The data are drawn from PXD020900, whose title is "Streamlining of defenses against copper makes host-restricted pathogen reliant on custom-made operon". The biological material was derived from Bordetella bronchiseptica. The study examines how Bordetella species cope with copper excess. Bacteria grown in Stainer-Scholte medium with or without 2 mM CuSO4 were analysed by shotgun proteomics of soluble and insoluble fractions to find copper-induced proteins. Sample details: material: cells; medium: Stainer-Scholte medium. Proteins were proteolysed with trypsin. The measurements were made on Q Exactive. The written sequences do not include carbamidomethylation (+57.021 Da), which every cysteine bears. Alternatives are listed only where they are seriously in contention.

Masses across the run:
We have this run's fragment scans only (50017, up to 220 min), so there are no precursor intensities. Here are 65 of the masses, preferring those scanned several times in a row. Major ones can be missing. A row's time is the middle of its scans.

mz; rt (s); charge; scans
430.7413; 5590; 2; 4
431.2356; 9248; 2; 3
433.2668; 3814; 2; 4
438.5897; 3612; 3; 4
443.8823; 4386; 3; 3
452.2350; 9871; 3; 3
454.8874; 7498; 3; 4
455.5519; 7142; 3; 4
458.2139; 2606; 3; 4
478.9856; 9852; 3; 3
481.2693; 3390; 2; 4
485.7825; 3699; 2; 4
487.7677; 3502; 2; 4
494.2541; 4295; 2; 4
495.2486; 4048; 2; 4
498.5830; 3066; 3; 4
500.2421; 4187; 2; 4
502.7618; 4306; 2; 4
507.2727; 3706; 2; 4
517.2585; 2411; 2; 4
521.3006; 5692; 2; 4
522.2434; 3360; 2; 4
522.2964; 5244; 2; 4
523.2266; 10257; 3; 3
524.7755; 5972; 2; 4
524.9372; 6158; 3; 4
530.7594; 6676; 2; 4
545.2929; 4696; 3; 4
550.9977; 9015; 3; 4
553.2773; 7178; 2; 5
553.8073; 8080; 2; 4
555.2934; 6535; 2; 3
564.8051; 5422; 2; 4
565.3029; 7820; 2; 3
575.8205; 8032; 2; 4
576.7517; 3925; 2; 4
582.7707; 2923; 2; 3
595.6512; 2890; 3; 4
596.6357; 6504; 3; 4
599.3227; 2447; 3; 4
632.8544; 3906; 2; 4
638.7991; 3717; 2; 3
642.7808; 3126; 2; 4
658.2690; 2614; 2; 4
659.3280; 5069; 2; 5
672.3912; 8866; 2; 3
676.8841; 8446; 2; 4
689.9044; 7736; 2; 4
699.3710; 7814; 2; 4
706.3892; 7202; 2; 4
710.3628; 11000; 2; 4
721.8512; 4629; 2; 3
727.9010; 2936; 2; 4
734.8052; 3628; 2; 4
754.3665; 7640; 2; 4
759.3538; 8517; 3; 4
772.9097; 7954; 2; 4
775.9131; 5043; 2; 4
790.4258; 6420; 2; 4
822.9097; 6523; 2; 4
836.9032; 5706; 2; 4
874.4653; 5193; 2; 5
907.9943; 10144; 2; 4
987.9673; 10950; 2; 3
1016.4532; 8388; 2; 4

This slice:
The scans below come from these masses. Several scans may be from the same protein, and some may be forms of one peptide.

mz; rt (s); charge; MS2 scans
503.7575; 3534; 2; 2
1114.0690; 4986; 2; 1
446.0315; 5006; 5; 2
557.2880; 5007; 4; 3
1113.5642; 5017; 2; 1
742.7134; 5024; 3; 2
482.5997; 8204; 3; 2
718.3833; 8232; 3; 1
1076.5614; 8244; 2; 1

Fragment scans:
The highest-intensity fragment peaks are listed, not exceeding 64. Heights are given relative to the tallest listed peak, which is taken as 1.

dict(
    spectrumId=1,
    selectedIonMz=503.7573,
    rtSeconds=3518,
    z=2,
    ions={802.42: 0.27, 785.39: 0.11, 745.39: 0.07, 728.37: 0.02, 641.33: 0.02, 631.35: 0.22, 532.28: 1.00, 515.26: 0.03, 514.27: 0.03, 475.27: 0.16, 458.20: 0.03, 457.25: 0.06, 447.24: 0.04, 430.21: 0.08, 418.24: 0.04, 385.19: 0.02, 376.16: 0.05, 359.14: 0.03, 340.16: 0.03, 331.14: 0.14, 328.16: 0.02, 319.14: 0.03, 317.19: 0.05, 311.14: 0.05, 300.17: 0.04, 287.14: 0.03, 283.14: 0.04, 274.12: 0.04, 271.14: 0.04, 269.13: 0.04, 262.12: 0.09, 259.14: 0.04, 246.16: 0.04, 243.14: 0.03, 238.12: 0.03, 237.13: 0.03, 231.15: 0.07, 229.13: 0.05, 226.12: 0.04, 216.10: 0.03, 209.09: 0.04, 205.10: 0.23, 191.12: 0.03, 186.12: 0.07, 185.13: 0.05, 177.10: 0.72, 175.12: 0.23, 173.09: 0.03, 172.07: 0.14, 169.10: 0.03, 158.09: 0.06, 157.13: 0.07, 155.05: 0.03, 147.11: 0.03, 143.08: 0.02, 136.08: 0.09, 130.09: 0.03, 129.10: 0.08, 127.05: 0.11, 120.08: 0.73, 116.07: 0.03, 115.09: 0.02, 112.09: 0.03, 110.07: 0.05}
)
Match: GFGNVGGTAAR (0.99)
From: Glutamate dehydrogenase (gdhA, A0ABR4RHF3)
Fragment matches:
- 112.09: Imm-R-NH3
- 115.09: int AA-CO
- 120.08: Imm-F
- 143.08: int AA
- 158.09: y(1)-NH3
- 172.07: int GN
- 173.09: int TA
- 175.12: y(1)
- 177.10: a(2)
- 205.10: b(2)
- 216.10: int GGT
- 229.13: y(2)-NH3
- 246.16: y(2)
- 262.12: b(3)
- 271.14: int GNV
- 287.14: int GGTA
- 300.17: y(3)-NH3
- 317.19: y(3)
- 319.14: int FGN
- 328.16: int GNVG
- 359.14: b(4)-NH3
- 376.16: b(4)
- 418.24: y(4)
- 457.25: y(5)-H2O
- 458.20: b(5)-NH3
- 475.27: y(5)
- 514.27: y(6)-H2O
- 515.26: y(6)-NH3
- 532.28: y(6)
- 631.35: y(7)
- 728.37: y(8)-NH3
- 745.39: y(8)
- 785.39: y(9)-NH3
- 802.42: y(9)

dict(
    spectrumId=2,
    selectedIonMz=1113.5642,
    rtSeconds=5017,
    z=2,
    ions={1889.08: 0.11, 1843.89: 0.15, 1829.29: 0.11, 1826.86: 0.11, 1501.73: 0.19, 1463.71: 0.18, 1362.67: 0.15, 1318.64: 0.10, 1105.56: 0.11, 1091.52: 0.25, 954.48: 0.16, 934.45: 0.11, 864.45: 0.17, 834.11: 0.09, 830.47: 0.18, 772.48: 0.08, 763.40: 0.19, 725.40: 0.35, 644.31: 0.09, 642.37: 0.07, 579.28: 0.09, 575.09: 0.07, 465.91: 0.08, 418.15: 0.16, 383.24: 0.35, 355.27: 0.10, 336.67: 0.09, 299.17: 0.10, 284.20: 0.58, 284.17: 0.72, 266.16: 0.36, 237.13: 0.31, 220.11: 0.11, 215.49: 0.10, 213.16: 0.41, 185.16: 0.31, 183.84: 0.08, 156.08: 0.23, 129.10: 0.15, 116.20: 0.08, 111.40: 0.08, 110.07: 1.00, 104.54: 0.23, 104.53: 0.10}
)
Match: VIAVQDHTGTIHNDGGLDVHK (0.90)
From: Glutamate dehydrogenase (gdhA, A0ABR4RHF3)
Fragment matches:
- 110.07: Imm-H
- 129.10: y(1)-H2O
- 185.16: a(2)
- 213.16: b(2)
- 237.13: int VH
- 266.16: y(2)-H2O
- 284.17: y(2)
- 284.20: b(3)
- 299.17: int AVQ
- 383.24: y(3)
- 725.40: y(7)
- 763.40: b(7)
- 864.45: b(8)
- 954.48: y(9)
- 1091.52: y(10)
- 1362.67: y(13)
- 1463.71: y(14)
- 1501.73: b(14)
- 1826.86: b(18)-NH3
- 1843.89: b(18)

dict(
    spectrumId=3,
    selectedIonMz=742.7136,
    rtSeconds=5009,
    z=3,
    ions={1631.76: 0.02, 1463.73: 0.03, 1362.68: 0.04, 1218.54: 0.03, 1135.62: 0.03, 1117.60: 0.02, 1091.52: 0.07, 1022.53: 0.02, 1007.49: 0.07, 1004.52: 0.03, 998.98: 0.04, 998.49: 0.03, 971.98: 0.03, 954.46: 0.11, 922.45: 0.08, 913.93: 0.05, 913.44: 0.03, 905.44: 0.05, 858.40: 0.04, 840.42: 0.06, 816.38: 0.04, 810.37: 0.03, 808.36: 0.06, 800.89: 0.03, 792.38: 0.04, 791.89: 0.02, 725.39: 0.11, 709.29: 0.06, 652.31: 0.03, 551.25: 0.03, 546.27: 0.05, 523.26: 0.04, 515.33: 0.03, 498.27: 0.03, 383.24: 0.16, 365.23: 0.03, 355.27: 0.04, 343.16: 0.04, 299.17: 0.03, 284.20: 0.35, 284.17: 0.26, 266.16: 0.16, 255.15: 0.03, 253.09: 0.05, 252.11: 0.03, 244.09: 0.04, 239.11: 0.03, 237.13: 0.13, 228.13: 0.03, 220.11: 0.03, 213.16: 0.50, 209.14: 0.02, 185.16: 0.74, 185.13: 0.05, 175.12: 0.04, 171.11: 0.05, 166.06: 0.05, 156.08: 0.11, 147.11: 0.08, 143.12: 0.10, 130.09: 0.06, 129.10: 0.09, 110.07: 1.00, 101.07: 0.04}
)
The same neutral mass as scan 2, in a different charge state and at about the same time. Shared peaks include that scan's b(3), y(2), y(3), y(7), y(9), y(10), y(13) and y(14).
Match: VIAVQDHTGTIHNDGGLDVHK (0.99)
From: Glutamate dehydrogenase (gdhA, A0ABR4RHF3)
Fragment matches:
- 101.07: Imm-Q
- 110.07: Imm-H
- 129.10: y(1)-H2O
- 130.09: y(1)-NH3
- 143.12: int AV-CO
- 147.11: y(1)
- 171.11: int AV
- 185.13: int IA
- 185.16: a(2)
- 209.14: int VH-CO
- 213.16: b(2)
- 228.13: int VQ
- 237.13: int VH
- 239.11: int HT
- 244.09: int QD
- 252.11: int HN
- 253.09: int DH
- 266.16: y(2)-H2O
- 284.17: y(2)
- 284.20: b(3)
- 299.17: int AVQ
- 343.16: int VQD
- 365.23: y(3)-H2O
- 383.24: y(3)
- 498.27: y(4)
- 546.27: y(10)++
- 725.39: y(7)
- 791.89: y(15)-H2O++
- 792.38: y(15)-NH3++
- 800.89: y(15)++
- 840.42: y(8)
- 858.40: y(16)++
- 913.44: b(18)-H2O++
- 913.93: b(18)-NH3++
- 922.45: b(18)++
- 954.46: y(9)
- 971.98: b(19)++
- 998.49: y(19)-H2O++
- 998.98: y(19)-NH3++
- 1004.52: b(10)-H2O
- 1007.49: y(19)++
- 1022.53: b(10)
- 1091.52: y(10)
- 1117.60: b(11)-H2O
- 1135.62: b(11)
- 1362.68: y(13)
- 1463.73: y(14)

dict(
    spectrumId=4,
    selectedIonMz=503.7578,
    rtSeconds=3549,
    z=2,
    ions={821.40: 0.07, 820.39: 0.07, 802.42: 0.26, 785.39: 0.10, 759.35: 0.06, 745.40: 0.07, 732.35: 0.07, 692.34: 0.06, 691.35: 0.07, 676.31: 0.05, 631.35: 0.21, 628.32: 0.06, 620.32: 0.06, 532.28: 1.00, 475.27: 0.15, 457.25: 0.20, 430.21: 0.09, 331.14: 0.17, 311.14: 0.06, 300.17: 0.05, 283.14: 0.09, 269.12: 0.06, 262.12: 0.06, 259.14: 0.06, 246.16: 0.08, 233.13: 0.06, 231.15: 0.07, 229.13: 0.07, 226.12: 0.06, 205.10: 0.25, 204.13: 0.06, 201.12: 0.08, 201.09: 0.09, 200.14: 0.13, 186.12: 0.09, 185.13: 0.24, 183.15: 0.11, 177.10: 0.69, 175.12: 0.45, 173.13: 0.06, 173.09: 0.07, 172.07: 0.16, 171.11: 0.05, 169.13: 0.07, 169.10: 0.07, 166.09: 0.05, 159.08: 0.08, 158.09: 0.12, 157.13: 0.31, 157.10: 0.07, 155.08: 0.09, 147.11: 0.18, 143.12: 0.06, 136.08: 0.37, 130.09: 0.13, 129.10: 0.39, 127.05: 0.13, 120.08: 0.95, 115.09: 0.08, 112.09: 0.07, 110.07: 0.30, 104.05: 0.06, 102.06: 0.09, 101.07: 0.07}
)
The same precursor as scan 1. Recurring here: that scan's b(3), y(1), y(2), y(5), y(6), y(7), y(8) and y(9).
Match: GFGNVGGTAAR (0.99)
From: Glutamate dehydrogenase (gdhA, A0ABR4RHF3)
Fragment matches:
- 112.09: Imm-R-NH3
- 120.08: Imm-F
- 129.10: int VG-CO
- 155.08: int TA-H2O
- 157.10: int VG
- 158.09: y(1)-NH3
- 159.08: int GT
- 172.07: int GN
- 173.09: int TA
- 175.12: y(1)
- 177.10: a(2)
- 205.10: b(2)
- 229.13: y(2)-NH3
- 246.16: y(2)
- 262.12: b(3)
- 300.17: y(3)-NH3
- 457.25: y(5)-H2O
- 475.27: y(5)
- 532.28: y(6)
- 631.35: y(7)
- 745.40: y(8)
- 785.39: y(9)-NH3
- 802.42: y(9)

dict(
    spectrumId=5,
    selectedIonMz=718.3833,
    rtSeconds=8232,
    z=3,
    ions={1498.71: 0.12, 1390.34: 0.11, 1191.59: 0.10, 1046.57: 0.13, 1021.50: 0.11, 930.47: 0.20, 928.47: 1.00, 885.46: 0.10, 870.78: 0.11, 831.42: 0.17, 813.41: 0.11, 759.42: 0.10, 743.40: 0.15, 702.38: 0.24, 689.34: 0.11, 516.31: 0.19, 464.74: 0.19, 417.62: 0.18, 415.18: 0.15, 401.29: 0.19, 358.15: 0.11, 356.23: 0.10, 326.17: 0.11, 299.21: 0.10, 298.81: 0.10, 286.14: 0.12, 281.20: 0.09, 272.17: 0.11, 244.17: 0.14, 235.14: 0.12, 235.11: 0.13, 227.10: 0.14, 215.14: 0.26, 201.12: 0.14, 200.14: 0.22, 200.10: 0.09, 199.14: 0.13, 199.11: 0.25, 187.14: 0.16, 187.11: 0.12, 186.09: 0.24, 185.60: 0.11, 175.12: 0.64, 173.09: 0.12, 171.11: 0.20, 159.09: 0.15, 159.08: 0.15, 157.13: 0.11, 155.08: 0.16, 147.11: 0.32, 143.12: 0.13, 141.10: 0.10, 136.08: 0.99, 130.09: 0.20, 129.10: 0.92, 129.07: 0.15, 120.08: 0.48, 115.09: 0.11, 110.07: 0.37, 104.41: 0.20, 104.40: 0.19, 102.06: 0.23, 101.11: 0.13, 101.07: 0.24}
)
Match: AKVVVEGANGPTTPEADDILR as its M+1 isotope (0.80); alternatively AKVVVEGAN[Deamidated]GPTTPEADDILR (0.05)
From: Glutamate dehydrogenase (gdhA, A0ABR4RHF3)
Fragment matches (best match):
- 101.11: Imm-K
- 102.06: Imm-E
- 141.10: b(3)-H2O++
- 175.12: y(1)
- 200.14: b(2)
- 281.20: b(3)-H2O
- 286.14: int VEG
- 299.21: b(3)
- 401.29: y(3)
- 415.18: int ADDI
- 464.74: y(8)++
- 516.31: y(4)
- 702.38: y(6)
- 813.41: y(7)-H2O
- 831.42: y(7)
- 928.47: y(8)

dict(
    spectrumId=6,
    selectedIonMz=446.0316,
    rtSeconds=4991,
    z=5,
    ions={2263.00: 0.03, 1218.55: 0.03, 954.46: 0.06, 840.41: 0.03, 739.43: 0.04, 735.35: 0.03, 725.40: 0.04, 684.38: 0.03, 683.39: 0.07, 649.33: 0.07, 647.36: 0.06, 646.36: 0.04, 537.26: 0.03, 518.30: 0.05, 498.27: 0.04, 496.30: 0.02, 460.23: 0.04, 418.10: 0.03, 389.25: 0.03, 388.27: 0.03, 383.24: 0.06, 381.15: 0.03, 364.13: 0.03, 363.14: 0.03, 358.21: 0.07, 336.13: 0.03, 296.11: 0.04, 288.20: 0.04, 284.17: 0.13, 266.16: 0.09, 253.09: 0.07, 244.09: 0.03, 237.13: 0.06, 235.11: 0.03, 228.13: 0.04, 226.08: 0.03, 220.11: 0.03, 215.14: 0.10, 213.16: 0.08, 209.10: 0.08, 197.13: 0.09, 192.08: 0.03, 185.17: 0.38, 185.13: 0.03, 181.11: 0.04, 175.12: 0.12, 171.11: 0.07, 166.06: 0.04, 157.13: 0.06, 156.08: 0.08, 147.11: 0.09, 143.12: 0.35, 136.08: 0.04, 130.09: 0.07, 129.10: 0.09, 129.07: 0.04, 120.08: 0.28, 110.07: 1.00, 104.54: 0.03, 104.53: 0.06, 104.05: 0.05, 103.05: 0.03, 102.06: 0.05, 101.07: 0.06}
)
Same neutral mass as scan 3, at another charge and at about the same time. Recurring here: scan 3's b(2), y(1), y(2), y(3), y(4), y(7), y(8) and y(9).
Match: VIAVQDHTGTIHNDGGLDVHK (0.90)
From: Glutamate dehydrogenase (gdhA, A0ABR4RHF3)
Fragment matches:
- 101.07: Imm-Q
- 110.07: Imm-H
- 129.10: y(1)-H2O
- 130.09: y(1)-NH3
- 147.11: y(1)
- 185.17: a(2)
- 213.16: b(2)
- 228.13: int GGL
- 266.16: y(2)-H2O
- 284.17: y(2)
- 381.15: int QDH
- 383.24: y(3)
- 498.27: y(4)
- 537.26: y(10)-H2O++
- 725.40: y(7)
- 840.41: y(8)
- 954.46: y(9)

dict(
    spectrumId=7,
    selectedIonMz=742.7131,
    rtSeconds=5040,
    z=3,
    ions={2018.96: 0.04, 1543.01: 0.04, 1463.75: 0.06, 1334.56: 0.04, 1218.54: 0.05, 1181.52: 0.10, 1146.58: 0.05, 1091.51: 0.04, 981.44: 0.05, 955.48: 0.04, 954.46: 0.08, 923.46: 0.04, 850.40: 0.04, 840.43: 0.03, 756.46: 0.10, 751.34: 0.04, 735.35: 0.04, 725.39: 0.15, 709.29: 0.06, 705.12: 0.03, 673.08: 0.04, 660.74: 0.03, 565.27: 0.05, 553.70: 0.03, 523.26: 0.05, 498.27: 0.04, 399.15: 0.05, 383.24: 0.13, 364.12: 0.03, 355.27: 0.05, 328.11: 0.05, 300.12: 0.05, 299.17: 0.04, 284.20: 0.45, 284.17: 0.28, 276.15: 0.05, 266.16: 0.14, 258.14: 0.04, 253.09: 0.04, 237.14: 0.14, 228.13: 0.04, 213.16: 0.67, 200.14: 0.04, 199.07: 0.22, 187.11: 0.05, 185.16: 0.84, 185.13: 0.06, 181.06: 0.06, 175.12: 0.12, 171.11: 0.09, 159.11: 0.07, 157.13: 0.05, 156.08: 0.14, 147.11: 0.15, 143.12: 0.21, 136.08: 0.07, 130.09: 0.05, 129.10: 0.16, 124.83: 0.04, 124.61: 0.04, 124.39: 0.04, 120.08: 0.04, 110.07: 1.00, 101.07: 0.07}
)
The same precursor as scan 3. Shared peaks include scan 3's y(2), y(3), y(4), y(7), y(8), y(9), y(10) and y(14).
Match: VIAVQDHTGTIHNDGGLDVHK (0.99)
From: Glutamate dehydrogenase (gdhA, A0ABR4RHF3)
Fragment matches:
- 101.07: Imm-Q
- 110.07: Imm-H
- 129.10: y(1)-H2O
- 130.09: y(1)-NH3
- 143.12: int AV-CO
- 147.11: y(1)
- 157.13: int IA-CO
- 171.11: int AV
- 185.13: int IA
- 185.16: a(2)
- 200.14: int VQ-CO
- 213.16: b(2)
- 228.13: int VQ
- 237.14: int VH
- 253.09: int DH
- 266.16: y(2)-H2O
- 284.17: y(2)
- 284.20: b(3)
- 299.17: int AVQ
- 383.24: y(3)
- 498.27: y(4)
- 725.39: y(7)
- 840.43: y(8)
- 954.46: y(9)
- 1091.51: y(10)
- 1463.75: y(14)

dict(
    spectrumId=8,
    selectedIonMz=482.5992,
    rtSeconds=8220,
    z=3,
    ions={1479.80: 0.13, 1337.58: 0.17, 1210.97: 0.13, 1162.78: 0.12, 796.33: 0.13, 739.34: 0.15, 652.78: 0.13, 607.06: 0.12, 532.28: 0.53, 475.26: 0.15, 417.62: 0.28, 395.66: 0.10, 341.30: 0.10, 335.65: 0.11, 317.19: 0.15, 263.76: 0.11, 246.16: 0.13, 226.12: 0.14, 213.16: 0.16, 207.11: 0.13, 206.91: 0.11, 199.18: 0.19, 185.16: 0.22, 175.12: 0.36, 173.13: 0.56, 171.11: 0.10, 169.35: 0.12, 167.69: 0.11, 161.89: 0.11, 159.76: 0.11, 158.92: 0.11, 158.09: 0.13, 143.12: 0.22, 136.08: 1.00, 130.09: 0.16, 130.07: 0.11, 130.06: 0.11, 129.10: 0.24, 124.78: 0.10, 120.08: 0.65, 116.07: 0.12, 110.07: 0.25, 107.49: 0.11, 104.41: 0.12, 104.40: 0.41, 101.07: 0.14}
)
Relative to scan 4, this peptide measures about 439.27 Da heavier. Shared peaks include scan 4's y(1), y(2), y(5) and y(6).
Match: IVVQGFGNVGGTAAR (0.90)
From: Glutamate dehydrogenase (gdhA, A0ABR4RHF3)
Fragment matches:
- 101.07: Imm-Q
- 120.08: Imm-F
- 158.09: y(1)-NH3
- 175.12: y(1)
- 185.16: a(2)
- 213.16: b(2)
- 246.16: y(2)
- 317.19: y(3)
- 475.26: y(5)
- 532.28: y(6)

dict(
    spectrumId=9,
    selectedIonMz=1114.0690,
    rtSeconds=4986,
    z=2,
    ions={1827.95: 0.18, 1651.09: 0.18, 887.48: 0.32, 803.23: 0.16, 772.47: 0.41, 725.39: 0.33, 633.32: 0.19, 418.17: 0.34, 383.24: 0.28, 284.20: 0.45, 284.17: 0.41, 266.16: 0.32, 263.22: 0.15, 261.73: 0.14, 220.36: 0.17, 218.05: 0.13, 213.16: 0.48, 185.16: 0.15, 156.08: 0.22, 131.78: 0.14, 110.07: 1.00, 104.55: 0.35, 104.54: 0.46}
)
Match: VIAVQDHTGTIHNDGGLDVHK as its M+1 isotope (0.90)
From: Glutamate dehydrogenase (gdhA, A0ABR4RHF3)
Fragment matches:
- 110.07: Imm-H
- 185.16: a(2)
- 213.16: b(2)
- 266.16: y(2)-H2O
- 284.17: y(2)
- 284.20: b(3)
- 383.24: y(3)
- 725.39: y(7)

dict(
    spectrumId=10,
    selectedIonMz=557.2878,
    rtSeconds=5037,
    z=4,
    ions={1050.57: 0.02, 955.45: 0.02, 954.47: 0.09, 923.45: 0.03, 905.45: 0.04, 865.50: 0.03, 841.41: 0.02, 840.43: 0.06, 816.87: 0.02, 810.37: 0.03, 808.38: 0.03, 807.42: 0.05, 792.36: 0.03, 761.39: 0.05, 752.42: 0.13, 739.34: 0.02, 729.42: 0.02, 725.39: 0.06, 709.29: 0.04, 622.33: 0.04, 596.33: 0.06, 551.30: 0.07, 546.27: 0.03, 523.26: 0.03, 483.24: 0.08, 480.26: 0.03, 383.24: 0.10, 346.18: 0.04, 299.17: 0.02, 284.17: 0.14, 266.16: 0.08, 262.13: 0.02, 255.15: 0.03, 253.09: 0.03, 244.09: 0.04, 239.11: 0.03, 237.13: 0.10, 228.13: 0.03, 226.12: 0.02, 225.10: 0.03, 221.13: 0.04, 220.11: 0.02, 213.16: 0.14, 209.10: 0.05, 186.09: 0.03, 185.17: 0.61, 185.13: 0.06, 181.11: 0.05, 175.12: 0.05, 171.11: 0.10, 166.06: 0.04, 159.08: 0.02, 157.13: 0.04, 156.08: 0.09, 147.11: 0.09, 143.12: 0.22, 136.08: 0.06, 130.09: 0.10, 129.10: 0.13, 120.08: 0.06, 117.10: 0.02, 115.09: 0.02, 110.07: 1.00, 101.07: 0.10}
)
Same neutral mass as scan 6, at another charge. Shared peaks include that scan's b(2), y(1), y(2), y(3), y(7), y(8) and y(9).
Match: VIAVQDHTGTIHNDGGLDVHK (0.90)
From: Glutamate dehydrogenase (gdhA, A0ABR4RHF3)
Fragment matches:
- 101.07: Imm-Q
- 110.07: Imm-H
- 129.10: y(1)-H2O
- 130.09: y(1)-NH3
- 143.12: int AV-CO
- 147.11: y(1)
- 157.13: int IA-CO
- 159.08: int TG
- 171.11: int AV
- 185.13: int IA
- 185.17: a(2)
- 213.16: b(2)
- 225.10: int DH-CO
- 228.13: int VQ
- 237.13: int VH
- 239.11: int HT
- 244.09: int QD
- 253.09: int DH
- 266.16: y(2)-H2O
- 284.17: y(2)
- 299.17: int AVQ
- 383.24: y(3)
- 480.26: y(4)-H2O
- 546.27: y(10)++
- 725.39: y(7)
- 840.43: y(8)
- 954.47: y(9)
Looks chimeric with: HAASLAAGQIGVLHGNR, charge 3, m/z 557.97; its peaks: y(1) 175.12, b(2) 209.10, y(3) 346.18, y(4) 483.24, y(5) 596.33, b(7) 622.33, y(7) 752.42, b(9) 807.42, y(8) 865.50

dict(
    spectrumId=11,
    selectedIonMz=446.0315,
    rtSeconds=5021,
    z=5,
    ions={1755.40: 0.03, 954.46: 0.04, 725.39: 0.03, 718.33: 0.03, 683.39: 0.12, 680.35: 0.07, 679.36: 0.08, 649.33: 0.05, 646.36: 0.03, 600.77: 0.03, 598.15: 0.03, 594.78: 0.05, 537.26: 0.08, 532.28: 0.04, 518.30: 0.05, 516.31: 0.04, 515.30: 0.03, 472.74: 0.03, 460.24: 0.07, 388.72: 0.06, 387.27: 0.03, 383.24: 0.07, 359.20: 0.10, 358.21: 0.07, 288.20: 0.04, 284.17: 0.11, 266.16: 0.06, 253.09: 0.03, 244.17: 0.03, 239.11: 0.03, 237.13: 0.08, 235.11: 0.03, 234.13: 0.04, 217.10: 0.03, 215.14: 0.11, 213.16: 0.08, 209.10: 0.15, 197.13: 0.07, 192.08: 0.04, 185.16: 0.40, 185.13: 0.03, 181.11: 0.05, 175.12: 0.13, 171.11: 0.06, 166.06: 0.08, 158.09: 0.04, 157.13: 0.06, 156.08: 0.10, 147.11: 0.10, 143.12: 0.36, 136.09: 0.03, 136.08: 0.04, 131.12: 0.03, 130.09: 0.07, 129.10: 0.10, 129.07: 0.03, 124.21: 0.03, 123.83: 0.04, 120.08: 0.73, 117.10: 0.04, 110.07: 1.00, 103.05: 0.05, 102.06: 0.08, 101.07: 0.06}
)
Same precursor as scan 6. The peaks in common include scan 6's b(2), y(1), y(2), y(3), y(7) and y(9).
Match: VIAVQDHTGTIHNDGGLDVHK (0.90)
From: Glutamate dehydrogenase (gdhA, A0ABR4RHF3)
Fragment matches:
- 101.07: Imm-Q
- 110.07: Imm-H
- 129.10: y(1)-H2O
- 130.09: y(1)-NH3
- 147.11: y(1)
- 185.16: a(2)
- 213.16: b(2)
- 266.16: y(2)-H2O
- 284.17: y(2)
- 383.24: y(3)
- 537.26: y(10)-H2O++
- 725.39: y(7)
- 954.46: y(9)

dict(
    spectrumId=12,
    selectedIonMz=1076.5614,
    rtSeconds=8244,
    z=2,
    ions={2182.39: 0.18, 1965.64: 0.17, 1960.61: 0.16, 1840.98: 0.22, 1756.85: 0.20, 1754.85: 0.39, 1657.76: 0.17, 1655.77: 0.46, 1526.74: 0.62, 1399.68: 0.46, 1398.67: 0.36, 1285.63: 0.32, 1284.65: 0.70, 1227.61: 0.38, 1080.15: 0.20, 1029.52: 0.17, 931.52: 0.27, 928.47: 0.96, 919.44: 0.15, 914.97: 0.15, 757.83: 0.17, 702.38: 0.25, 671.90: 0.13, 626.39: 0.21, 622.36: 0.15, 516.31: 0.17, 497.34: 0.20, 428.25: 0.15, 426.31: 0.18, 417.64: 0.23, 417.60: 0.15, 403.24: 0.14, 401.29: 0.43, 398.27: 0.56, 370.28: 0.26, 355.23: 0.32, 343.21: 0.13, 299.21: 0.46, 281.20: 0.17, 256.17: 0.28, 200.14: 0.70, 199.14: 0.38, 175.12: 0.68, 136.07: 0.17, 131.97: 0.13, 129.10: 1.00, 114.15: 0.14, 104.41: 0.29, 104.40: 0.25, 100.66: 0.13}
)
Match: AKVVVEGANGPTTPEADDILR (0.99)
From: Glutamate dehydrogenase (gdhA, A0ABR4RHF3)
Fragment matches:
- 175.12: y(1)
- 199.14: int VV
- 200.14: b(2)
- 281.20: b(3)-H2O
- 299.21: b(3)
- 370.28: a(4)
- 398.27: b(4)
- 401.29: y(3)
- 426.31: int KVVV
- 497.34: b(5)
- 516.31: y(4)
- 626.39: b(6)
- 702.38: y(6)
- 928.47: y(8)
- 1029.52: y(9)
- 1227.61: y(11)
- 1284.65: y(12)
- 1398.67: y(13)
- 1399.68: y(13) isotope
- 1526.74: y(15)
- 1655.77: y(16)
- 1754.85: y(17)

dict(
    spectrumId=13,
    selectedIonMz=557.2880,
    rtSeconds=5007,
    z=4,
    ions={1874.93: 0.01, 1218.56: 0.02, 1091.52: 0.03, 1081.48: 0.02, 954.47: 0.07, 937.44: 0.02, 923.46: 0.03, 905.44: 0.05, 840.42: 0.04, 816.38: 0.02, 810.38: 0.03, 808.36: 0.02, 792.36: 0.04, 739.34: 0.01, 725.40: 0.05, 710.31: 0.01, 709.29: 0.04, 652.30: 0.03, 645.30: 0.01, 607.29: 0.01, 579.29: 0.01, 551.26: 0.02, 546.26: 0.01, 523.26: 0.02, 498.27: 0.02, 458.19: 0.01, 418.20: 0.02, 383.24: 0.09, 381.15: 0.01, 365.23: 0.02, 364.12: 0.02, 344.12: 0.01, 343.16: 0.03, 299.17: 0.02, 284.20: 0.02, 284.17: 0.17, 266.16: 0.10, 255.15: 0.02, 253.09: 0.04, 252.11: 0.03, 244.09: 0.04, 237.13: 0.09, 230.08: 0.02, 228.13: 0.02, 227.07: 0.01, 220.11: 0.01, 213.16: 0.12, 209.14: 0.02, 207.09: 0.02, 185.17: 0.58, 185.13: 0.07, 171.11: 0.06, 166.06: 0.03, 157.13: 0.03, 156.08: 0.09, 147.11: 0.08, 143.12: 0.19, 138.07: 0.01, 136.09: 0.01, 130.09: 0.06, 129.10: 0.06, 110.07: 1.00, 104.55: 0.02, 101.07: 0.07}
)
The same precursor as scan 10. Recurring here: scan 10's b(2), y(1), y(2), y(3), y(7), y(8) and y(9).
Match: VIAVQDHTGTIHNDGGLDVHK (0.99)
From: Glutamate dehydrogenase (gdhA, A0ABR4RHF3)
Fragment matches:
- 101.07: Imm-Q
- 110.07: Imm-H
- 129.10: y(1)-H2O
- 130.09: y(1)-NH3
- 143.12: int AV-CO
- 147.11: y(1)
- 157.13: int IA-CO
- 171.11: int AV
- 185.13: int IA
- 185.17: a(2)
- 209.14: int VH-CO
- 213.16: b(2)
- 228.13: int VQ
- 230.08: int ND
- 237.13: int VH
- 244.09: int QD
- 252.11: int HN
- 253.09: int DH
- 266.16: y(2)-H2O
- 284.17: y(2)
- 284.20: b(3)
- 299.17: int AVQ
- 343.16: int VQD
- 344.12: int NDGG
- 365.23: y(3)-H2O
- 381.15: int QDH
- 383.24: y(3)
- 498.27: y(4)
- 725.40: y(7)
- 840.42: y(8)
- 937.44: y(9)-NH3
- 954.47: y(9)
- 1091.52: y(10)

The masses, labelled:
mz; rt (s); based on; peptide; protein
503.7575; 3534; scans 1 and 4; GFGNVGGTAAR; gdhA
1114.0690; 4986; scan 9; VIAVQDHTGTIHNDGGLDVHK as its M+1 isotope; gdhA
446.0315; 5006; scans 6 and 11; VIAVQDHTGTIHNDGGLDVHK; gdhA
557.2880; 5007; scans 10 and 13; VIAVQDHTGTIHNDGGLDVHK; gdhA
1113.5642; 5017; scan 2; VIAVQDHTGTIHNDGGLDVHK; gdhA
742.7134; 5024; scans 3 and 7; VIAVQDHTGTIHNDGGLDVHK; gdhA
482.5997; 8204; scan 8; IVVQGFGNVGGTAAR; gdhA
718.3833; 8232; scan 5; AKVVVEGANGPTTPEADDILR as its M+1 isotope (uncertain); gdhA
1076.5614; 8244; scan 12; AKVVVEGANGPTTPEADDILR; gdhA

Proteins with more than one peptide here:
- Scans 1, 2, 3, 4, 5, 6, 7, 8, 9, 10, 11, 12 and 13: 4 peptides of Glutamate dehydrogenase (gdhA, A0ABR4RHF3). These scans cover residues 227-241, 250-270 and 322-342 of its 429 residues.